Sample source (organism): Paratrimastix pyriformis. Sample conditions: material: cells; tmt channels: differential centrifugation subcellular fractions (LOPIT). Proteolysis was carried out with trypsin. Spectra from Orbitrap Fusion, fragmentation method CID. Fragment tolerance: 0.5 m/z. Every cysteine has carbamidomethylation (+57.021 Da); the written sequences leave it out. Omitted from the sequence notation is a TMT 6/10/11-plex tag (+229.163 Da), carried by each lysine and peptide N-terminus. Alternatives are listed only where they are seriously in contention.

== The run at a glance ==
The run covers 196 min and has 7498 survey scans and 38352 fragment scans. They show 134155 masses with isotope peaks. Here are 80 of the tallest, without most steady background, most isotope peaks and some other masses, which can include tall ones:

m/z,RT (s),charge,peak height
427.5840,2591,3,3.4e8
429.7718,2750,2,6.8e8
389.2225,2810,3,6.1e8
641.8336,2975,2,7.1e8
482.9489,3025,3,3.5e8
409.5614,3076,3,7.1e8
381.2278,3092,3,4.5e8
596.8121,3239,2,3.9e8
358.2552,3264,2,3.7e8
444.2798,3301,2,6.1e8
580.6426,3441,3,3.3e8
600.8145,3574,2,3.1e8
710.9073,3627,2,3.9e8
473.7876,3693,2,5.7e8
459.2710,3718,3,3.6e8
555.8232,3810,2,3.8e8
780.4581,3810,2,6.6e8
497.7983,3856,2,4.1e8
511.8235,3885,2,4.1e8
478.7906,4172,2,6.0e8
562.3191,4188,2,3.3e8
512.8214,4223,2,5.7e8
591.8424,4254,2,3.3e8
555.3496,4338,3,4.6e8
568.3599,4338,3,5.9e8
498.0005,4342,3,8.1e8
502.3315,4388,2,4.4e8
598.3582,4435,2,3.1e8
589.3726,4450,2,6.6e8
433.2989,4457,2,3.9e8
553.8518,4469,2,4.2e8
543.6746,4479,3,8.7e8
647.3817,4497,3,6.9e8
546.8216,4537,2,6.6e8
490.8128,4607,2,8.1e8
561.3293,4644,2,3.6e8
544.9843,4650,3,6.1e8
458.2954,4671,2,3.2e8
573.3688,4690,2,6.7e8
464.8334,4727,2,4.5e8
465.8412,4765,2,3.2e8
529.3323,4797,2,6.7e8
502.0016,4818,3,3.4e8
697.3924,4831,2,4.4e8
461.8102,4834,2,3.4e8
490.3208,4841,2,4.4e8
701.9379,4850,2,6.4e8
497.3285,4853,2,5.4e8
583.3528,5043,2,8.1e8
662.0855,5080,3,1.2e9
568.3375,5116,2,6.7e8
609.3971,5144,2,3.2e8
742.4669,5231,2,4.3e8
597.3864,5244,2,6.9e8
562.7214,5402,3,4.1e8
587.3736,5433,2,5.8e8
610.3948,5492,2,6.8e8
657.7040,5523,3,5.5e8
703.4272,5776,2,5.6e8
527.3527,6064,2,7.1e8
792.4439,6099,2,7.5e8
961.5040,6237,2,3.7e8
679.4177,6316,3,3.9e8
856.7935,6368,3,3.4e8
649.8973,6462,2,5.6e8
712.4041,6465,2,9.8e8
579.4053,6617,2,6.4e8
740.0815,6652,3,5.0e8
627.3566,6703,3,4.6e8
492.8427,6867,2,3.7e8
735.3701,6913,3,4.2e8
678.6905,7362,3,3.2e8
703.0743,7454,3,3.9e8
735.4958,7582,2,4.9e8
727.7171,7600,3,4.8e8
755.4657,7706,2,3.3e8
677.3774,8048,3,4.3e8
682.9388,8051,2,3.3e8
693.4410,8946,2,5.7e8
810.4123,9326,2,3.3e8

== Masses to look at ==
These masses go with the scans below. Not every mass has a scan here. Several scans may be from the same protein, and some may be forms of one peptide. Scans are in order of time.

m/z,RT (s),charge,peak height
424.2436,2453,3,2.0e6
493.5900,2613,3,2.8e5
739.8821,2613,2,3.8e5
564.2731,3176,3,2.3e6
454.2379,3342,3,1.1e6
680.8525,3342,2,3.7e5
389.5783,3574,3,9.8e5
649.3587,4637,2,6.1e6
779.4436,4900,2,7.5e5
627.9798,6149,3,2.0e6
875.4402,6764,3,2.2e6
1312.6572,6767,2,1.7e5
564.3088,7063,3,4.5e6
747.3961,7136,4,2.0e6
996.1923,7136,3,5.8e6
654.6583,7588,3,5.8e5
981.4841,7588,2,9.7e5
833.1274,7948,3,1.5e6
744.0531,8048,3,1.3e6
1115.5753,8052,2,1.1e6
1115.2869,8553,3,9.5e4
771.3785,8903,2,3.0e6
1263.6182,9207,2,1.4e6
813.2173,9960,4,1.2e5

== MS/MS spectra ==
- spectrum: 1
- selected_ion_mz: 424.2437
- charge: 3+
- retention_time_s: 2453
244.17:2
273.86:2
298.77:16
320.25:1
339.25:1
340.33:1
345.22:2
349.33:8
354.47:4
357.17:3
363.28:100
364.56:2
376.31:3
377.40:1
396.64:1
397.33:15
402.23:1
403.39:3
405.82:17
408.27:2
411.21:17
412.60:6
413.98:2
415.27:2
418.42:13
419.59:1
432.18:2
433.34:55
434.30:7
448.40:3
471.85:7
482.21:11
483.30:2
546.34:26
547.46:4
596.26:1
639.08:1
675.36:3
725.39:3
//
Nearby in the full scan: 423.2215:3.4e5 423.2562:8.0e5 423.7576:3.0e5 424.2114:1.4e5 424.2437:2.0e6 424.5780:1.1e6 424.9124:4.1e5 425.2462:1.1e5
Putative peptide: DHNEIGK
Probability: 0.99
Fragment assignments: b3 2+ 298.77 | b4 2+ 363.28 | y1 376.31 | b5-NH3 2+ or b5-H2O 2+ 411.21 | precursor-H2O 3+ 418.42 | y2 433.34 | y2 isotope 434.30 | b6 2+ 448.40 | b2 482.21 | b2 isotope 483.30 | y3 546.34 | y3 isotope 547.46 | y4 675.36 | b4 725.39

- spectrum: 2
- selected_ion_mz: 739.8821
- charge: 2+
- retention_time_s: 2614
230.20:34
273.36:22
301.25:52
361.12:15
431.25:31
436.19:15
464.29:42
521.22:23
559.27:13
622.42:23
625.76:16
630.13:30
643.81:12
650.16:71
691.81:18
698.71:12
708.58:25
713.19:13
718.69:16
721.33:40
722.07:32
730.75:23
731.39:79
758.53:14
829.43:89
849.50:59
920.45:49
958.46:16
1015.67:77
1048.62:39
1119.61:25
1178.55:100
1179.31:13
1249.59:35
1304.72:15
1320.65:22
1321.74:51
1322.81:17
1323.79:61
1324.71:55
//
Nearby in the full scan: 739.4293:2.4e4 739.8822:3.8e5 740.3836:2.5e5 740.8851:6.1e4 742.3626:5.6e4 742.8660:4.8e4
Putative peptide: AYGEAQAQAQGR
Probability: 0.99
Fragment assignments: a1 273.36 | b1 301.25 | y4 431.25 | a2 436.19 | b2 464.29 | b3 521.22 | y5 559.27 | a4 622.42 | b5 721.33 | precursor-H2O 2+ 730.75 | y7 758.53 | y8 829.43 | b6 849.50 | b7 920.45 | y9 958.46 | y10 1015.67 | b8 1048.62 | b9 1119.61 | y11 1178.55 | b11 1304.72

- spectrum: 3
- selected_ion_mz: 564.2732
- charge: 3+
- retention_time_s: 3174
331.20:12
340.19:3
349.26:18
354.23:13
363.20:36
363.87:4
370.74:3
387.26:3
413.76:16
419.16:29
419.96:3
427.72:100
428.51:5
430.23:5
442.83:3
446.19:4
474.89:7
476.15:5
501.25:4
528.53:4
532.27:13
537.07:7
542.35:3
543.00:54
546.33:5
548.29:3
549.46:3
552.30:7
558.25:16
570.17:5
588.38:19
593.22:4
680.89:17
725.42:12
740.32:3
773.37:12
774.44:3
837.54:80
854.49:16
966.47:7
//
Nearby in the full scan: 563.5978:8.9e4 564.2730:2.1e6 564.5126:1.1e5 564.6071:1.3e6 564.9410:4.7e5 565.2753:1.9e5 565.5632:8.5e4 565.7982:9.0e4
Putative peptide: AEASHEPFM[+15.9949]DGVR
Probability: 0.99
Fragment assignments: y3 331.20 | b5-H2O 2+ 354.23 | b5 2+ 363.20 | y6 2+ 370.74 | b6 2+ 427.72 | b2 430.23 | y4 446.19 | b3 501.25 | y9 2+ 552.30 | precursor-H2O 3+ 558.25 | b4 588.38 | y5 593.22 | b10 2+ 680.89 | b5 725.42 | y6 740.32 | y7 837.54 | b6 854.49 | y8 966.47

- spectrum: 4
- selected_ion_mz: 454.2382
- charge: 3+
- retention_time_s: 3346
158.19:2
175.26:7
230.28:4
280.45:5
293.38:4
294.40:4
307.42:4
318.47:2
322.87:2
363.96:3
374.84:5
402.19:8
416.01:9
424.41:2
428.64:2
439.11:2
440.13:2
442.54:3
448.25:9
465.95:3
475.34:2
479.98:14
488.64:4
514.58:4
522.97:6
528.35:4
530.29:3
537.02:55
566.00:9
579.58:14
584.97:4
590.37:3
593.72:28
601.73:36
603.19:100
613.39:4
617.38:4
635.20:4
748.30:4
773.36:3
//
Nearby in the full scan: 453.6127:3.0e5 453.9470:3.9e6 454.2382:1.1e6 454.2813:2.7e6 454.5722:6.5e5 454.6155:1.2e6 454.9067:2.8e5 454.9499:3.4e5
Putative peptide: HFVLCENGR
Probability: 0.98
Fragment assignments: y1 175.26 | b3 2+ 307.42 | y5 2+ 318.47 | b4 2+ 363.96 | y6 2+ 374.84 | y7 2+ 424.41 | precursor-H2O 3+ 448.25 | y4 475.34 | b8 2+ 593.72 | b3 613.39 | y5 635.20 | y6 748.30

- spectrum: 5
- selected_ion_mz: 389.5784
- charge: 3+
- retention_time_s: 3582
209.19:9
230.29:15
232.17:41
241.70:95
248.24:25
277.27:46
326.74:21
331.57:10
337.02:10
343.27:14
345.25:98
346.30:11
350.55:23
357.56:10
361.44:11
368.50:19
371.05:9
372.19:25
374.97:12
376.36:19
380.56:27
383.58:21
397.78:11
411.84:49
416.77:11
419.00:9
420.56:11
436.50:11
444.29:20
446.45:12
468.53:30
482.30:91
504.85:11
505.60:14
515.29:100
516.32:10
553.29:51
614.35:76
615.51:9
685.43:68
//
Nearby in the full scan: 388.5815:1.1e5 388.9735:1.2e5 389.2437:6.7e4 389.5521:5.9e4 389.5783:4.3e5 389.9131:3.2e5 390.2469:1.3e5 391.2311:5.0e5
Putative peptide: TIAVAHIGR
Probability: 0.99
Fragment assignments: y2 232.17 | y4 2+ 241.70 | y5 2+ 277.27 | y6 2+ 326.74 | b5 2+ 343.27 | y3 345.25 | precursor-H2O 3+ 383.58 | b6 2+ 411.84 | y8 2+ 419.00 | b2 444.29 | b7 2+ 468.53 | y4 482.30 | b3 515.29 | b3 isotope 516.32 | y5 553.29 | b4 614.35 | b4 isotope 615.51 | b5 685.43

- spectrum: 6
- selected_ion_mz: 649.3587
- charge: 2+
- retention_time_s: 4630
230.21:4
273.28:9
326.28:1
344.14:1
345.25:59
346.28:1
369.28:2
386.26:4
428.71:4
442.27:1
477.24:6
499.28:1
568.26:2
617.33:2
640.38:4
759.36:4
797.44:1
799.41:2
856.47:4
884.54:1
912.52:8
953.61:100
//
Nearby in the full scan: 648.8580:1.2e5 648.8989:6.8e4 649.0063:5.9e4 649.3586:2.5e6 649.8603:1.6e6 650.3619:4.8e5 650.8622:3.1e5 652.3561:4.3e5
Putative peptide: DPPPYLPGGR
Probability: 0.99
Fragment assignments: b1 345.25 | y4-NH3 369.28 | y4 386.26 | y8 2+ 428.71 | b2 442.27 | y9 2+ 477.24 | precursor-H2O 2+ 640.38 | y7 759.36 | b5 799.41 | y8 856.47 | b6 912.52 | y9 953.61

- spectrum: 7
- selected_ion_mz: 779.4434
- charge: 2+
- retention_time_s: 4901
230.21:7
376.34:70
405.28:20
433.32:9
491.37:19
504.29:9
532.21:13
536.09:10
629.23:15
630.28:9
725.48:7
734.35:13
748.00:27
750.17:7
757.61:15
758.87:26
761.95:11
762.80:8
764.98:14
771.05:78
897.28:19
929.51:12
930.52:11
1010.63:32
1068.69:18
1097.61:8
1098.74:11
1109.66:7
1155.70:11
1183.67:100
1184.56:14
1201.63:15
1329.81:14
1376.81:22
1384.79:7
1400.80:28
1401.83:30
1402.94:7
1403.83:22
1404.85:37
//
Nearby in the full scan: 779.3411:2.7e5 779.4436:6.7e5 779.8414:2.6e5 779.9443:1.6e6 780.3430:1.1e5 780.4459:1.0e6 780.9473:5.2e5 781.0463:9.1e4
Putative peptide: SSGPAPTTAALLSR
Probability: 0.90
Fragment assignments: a2 376.34 | a3 433.32 | b5 629.23 | y9 929.51 | y11 1097.61 | a11 1155.70 | b11 1183.67 | b11 isotope 1184.56

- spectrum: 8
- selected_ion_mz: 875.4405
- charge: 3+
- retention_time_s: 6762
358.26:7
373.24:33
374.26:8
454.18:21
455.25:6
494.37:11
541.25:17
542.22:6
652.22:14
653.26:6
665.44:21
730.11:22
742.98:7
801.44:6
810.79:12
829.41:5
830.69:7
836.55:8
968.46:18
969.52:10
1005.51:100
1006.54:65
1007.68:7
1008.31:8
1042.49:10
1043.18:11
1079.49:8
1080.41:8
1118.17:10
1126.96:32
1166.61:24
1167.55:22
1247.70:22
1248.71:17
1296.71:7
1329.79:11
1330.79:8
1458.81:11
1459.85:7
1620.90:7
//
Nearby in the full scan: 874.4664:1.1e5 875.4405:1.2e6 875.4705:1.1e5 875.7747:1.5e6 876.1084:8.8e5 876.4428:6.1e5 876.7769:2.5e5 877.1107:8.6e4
Putative peptide: QPGGYSSVPQVEPTPGSDAPAPSAV
Probability: 0.90
Fragment assignments: b1 358.26 | y4 373.24 | y4 isotope 374.26 | b3-H2O 494.37 | y6 541.25 | y6 isotope 542.22 | b11 2+ 665.44 | b12 2+ 730.11 | b14 2+ 829.41 | y11 968.46 | y11 isotope 969.52 | b8 1005.51 | b8 isotope 1006.54 | b19 2+ 1042.49 | b21 2+ 1126.96 | y13 1166.61 | y13 isotope 1167.55 | b11 1329.79 | b11 isotope 1330.79 | b12 1458.81 | b12 isotope 1459.85

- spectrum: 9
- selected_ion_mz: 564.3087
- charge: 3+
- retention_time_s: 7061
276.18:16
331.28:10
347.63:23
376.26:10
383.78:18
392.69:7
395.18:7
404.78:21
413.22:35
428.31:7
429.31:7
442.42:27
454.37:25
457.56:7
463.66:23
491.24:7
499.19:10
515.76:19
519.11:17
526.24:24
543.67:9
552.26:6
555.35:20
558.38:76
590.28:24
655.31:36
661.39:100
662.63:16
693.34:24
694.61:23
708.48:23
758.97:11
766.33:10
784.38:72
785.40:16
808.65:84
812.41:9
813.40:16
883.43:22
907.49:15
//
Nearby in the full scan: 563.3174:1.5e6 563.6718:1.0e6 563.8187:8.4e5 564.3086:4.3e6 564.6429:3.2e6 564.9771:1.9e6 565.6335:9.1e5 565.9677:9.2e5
Putative peptide: AAFAAFVEELHTR
Probability: 0.99
Fragment assignments: y2 276.18 | y6-H2O 2+ 383.78 | y6 2+ 392.69 | y3-H2O 395.18 | b6 2+ 404.78 | y3 413.22 | y7 2+ 442.42 | b7 2+ 454.37 | a3 491.24 | y8 2+ 515.76 | y4 526.24 | precursor-H2O 3+ 558.38 | b4 590.28 | y5 655.31 | b5 661.39 | b11 2+ 708.48 | b12 2+ 758.97 | y6-H2O 766.33 | y6 784.38 | y6 isotope 785.40 | y7 883.43 | b7 907.49

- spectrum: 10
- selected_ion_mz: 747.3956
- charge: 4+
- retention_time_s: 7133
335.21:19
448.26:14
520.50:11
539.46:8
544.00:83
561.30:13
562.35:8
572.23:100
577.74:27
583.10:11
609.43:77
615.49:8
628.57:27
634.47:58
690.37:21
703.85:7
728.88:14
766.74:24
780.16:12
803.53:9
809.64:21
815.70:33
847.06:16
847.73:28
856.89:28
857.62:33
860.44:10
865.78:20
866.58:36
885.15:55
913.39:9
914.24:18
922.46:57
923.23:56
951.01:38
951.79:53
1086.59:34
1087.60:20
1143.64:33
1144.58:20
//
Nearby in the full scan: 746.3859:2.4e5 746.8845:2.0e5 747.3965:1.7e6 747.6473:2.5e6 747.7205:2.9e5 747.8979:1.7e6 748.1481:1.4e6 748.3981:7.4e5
Putative peptide: YKDPDSPPEAATIGPEGIELLCR
Probability: 0.99
Fragment assignments: y2 335.21 | y3 448.26 | b5 2+ 539.46 | y9 2+ 544.00 | y4 561.30 | b6 2+ 583.10 | y5 690.37 | b10 2+ 780.16 | y6 803.53 | b11 2+ 815.70 | y7 860.44 | y22 3+ or b12 2+ 865.78 | b13 2+ 922.46 | b14 2+ 951.01 | y9 1086.59 | y9 isotope 1087.60 | y10 1143.64 | y10 isotope 1144.58

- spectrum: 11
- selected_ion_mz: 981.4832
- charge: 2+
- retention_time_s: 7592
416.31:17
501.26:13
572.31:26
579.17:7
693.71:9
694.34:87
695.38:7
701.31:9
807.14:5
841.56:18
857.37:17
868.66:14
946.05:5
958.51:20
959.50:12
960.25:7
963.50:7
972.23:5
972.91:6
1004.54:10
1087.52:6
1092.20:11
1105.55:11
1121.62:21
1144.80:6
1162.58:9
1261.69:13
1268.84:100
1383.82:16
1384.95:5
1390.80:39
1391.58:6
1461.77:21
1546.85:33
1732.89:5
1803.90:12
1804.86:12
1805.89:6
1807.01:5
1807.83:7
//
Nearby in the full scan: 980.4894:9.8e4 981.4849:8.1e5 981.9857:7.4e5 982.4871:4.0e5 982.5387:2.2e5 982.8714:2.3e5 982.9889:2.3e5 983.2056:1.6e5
Putative peptide: WYDFYTGVEAPATGR
Probability: 0.99
Fragment assignments: b1 416.31 | y5 501.26 | y6 572.31 | b2 579.17 | b3 694.34 | b3 isotope 695.38 | y7 701.31 | b4 841.56 | y9 857.37 | y10 958.51 | y10 isotope 959.50 | b5 1004.54 | b6-H2O 1087.52 | b6 1105.55 | y11 1121.62 | b7-H2O 1144.80 | b7 1162.58 | b8 1261.69 | y12 1268.84 | y13 1383.82 | y13 isotope 1384.95 | b9 1390.80 | b10 1461.77 | y14 1546.85

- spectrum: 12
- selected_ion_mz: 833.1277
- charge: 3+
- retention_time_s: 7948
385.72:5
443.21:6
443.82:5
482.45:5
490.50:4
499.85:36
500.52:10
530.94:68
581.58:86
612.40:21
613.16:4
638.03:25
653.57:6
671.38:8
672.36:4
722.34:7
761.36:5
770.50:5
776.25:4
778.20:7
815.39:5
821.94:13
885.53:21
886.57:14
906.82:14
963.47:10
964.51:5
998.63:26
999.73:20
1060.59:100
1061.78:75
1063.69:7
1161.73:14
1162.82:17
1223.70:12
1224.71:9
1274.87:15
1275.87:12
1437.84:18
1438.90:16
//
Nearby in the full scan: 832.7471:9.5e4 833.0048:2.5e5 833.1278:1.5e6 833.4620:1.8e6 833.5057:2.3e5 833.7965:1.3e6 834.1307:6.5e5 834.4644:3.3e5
Putative peptide: LTGGIVDLYLYPGPSPHDVVR
Probability: 0.99
Fragment assignments: y9 2+ 482.45 | b8 2+ 499.85 | y10 2+ 530.94 | b9 2+ 581.58 | y11 2+ 612.40 | b10 2+ 638.03 | b5-H2O 653.57 | b5 671.38 | b5 isotope 672.36 | y6 722.34 | b6 770.50 | b7 885.53 | b7 isotope 886.57 | y9 963.47 | y9 isotope 964.51 | b8 998.63 | b8 isotope 999.73 | y10 1060.59 | y10 isotope 1061.78 | b9 1161.73 | y11 1223.70 | y11 isotope 1224.71 | b10 1274.87 | b10 isotope 1275.87 | b11 1437.84 | b11 isotope 1438.90

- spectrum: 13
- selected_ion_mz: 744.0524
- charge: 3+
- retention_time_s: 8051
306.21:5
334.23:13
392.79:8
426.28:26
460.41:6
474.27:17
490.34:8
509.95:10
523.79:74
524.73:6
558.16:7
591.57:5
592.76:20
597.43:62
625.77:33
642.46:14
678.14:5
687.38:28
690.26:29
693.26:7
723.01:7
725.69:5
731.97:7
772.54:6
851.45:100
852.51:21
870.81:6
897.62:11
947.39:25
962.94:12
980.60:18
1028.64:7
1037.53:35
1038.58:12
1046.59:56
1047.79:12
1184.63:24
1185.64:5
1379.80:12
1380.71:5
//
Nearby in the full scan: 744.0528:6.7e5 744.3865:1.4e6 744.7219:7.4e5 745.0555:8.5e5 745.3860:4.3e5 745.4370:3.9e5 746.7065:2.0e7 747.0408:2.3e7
Putative peptide: ISQEPYVFGEPYTAIMR
Probability: 0.99
Fragment assignments: y2 306.21 | b5 2+ 392.79 | y7 2+ 426.28 | b6 2+ 474.27 | y4 490.34 | b7 2+ 523.79 | y10 2+ 592.76 | b8 2+ 597.43 | b9 2+ 625.77 | y11 2+ 642.46 | b4 687.38 | b10 2+ 690.26 | y13 2+ 772.54 | y7 851.45 | y7 isotope 852.51 | b13 2+ 870.81 | b14-H2O 2+ 897.62 | b6 947.39 | b15 2+ 962.94 | y8 980.60 | y9 1037.53 | y9 isotope 1038.58 | b7 1046.59 | b7 isotope 1047.79 | y10 1184.63 | y10 isotope 1185.64 | b10 1379.80 | b10 isotope 1380.71

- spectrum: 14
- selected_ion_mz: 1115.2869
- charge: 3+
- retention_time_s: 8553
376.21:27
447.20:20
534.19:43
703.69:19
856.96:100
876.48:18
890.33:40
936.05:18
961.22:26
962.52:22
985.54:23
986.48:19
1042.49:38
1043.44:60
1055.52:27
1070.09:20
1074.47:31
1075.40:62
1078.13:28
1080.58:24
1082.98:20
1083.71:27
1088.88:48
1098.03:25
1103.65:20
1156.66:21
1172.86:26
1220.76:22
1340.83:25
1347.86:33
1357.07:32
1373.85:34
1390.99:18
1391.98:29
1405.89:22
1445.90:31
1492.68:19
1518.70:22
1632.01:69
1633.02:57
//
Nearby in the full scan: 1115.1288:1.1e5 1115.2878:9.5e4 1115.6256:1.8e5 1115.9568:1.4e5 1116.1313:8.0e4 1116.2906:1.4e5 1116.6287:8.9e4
Putative peptide: LQLAGYCAQLGLNPGLATTGPAATAAVSAK
Probability: 0.90
Fragment assignments: y1 376.21 | y2 447.20 | y3 534.19 | y17 2+ 856.96 | y7 876.48 | b17 2+ 985.54 | y21 2+ 1055.52 | y11 1172.86 | b10 1347.86 | b27 2+ 1405.89 | y14 1445.90 | b13 1632.01 | b13 isotope 1633.02

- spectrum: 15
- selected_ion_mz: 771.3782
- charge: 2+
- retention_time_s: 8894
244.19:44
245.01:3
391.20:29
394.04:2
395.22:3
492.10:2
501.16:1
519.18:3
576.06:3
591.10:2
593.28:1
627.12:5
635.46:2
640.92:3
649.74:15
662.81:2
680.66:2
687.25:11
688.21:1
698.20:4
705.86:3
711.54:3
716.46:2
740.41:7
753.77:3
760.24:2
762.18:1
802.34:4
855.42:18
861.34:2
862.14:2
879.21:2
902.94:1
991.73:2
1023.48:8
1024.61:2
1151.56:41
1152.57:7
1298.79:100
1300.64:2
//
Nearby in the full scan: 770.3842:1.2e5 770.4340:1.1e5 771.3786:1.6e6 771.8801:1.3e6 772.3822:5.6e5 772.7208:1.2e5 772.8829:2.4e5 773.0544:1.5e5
Putative peptide: DFTFDPAQFPQ
Probability: 0.99
Fragment assignments: y2 244.19 | y3 391.20 | y4 519.18 | b3 593.28 | y6 687.25 | y6 isotope 688.21 | b4 740.41 | y7 802.34 | b5 855.42 | b7 1023.48 | b7 isotope 1024.61 | b8 1151.56 | b8 isotope 1152.57 | b9 1298.79

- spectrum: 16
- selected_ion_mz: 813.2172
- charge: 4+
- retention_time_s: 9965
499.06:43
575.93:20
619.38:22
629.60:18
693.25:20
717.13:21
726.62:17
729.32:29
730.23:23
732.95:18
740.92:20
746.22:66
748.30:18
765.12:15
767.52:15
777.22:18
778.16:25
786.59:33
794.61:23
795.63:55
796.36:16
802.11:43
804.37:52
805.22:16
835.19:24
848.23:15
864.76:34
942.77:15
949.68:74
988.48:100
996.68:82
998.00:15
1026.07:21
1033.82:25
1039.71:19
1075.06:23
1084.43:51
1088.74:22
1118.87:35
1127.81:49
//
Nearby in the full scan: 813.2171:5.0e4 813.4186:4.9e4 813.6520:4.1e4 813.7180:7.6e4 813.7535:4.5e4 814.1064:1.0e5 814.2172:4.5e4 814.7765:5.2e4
Putative peptide: AGVVDPLVGLLTAHPDLPATSPAVAEQLLR
Probability: 0.90
Fragment assignments: y9 2+ 499.06 | y18 3+ 629.60 | y6 729.32 | b17 2+ 949.68 | y9 996.68 | b18 2+ 998.00 | b19 2+ 1033.82 | b20 2+ 1084.43 | b21-H2O 2+ 1118.87 | b21 2+ 1127.81

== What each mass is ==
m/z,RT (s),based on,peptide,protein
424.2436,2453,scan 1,DHNEIGK,Maltase (A0ABQ8UVG1)
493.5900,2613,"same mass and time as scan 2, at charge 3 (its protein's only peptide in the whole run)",AYGEAQAQAQGR,Sentrin-specific protease 2 (A0ABQ8U8B2) (rests on one peptide)
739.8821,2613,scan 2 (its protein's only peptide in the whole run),AYGEAQAQAQGR,Sentrin-specific protease 2 (A0ABQ8U8B2) (rests on one peptide)
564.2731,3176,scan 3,AEASHEPFM[+15.9949]DGVR,Maltase (A0ABQ8UVG1)
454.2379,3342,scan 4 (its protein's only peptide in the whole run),HFVLCENGR,Uncharacterized protein (A0ABQ8U190) (rests on one peptide)
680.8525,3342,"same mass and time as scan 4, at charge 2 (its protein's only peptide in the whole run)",HFVLCENGR,Uncharacterized protein (A0ABQ8U190) (rests on one peptide)
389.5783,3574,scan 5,TIAVAHIGR,RING-type domain-containing protein (A0ABQ8UQ10)
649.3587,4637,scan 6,DPPPYLPGGR,Maltase (A0ABQ8UVG1)
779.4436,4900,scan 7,SSGPAPTTAALLSR,RING-type domain-containing protein (A0ABQ8UQ10)
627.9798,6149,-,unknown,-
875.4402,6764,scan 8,QPGGYSSVPQVEPTPGSDAPAPSAV,Maltase (A0ABQ8UVG1)
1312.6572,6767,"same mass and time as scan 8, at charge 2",QPGGYSSVPQVEPTPGSDAPAPSAV,Maltase (A0ABQ8UVG1)
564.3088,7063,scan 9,AAFAAFVEELHTR,Maltase (A0ABQ8UVG1)
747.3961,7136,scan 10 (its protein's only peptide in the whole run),YKDPDSPPEAATIGPEGIELLCR,Defective in cullin neddylation protein (A0ABQ8UZF0) (rests on one peptide)
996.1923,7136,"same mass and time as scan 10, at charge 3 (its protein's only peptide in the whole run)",YKDPDSPPEAATIGPEGIELLCR,Defective in cullin neddylation protein (A0ABQ8UZF0) (rests on one peptide)
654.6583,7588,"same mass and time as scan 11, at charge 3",WYDFYTGVEAPATGR,Maltase (A0ABQ8UVG1)
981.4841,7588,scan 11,WYDFYTGVEAPATGR,Maltase (A0ABQ8UVG1)
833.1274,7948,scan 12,LTGGIVDLYLYPGPSPHDVVR,Maltase (A0ABQ8UVG1)
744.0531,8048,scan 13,ISQEPYVFGEPYTAIMR,Maltase (A0ABQ8UVG1)
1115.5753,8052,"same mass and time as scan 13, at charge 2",ISQEPYVFGEPYTAIMR,Maltase (A0ABQ8UVG1)
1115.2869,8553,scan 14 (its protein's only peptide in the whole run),LQLAGYCAQLGLNPGLATTGPAATAAVSAK,RNA helicase (A0ABQ8UQD0) (rests on one peptide)
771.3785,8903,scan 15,DFTFDPAQFPQ,Maltase (A0ABQ8UVG1)
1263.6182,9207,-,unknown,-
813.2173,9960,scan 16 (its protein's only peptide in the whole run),AGVVDPLVGLLTAHPDLPATSPAVAEQLLR,Beta-glucan synthesis-associated (A0ABQ8U817) (rests on one peptide)

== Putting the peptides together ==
- Scans 1, 3, 6, 8, 9, 11, 12, 13 and 15: 9 peptides of Maltase (PAPYR_2976, A0ABQ8UVG1). These scans cover residues 232-252, 313-336, 350-362, 456-465, 590-613, 690-704 and 902-926 of its 926 residues.
- Scans 5 and 7: 2 peptides of RING-type domain-containing protein (PAPYR_3842, A0ABQ8UQ10). These scans cover residues 87-100 and 233-241 of its 485 residues.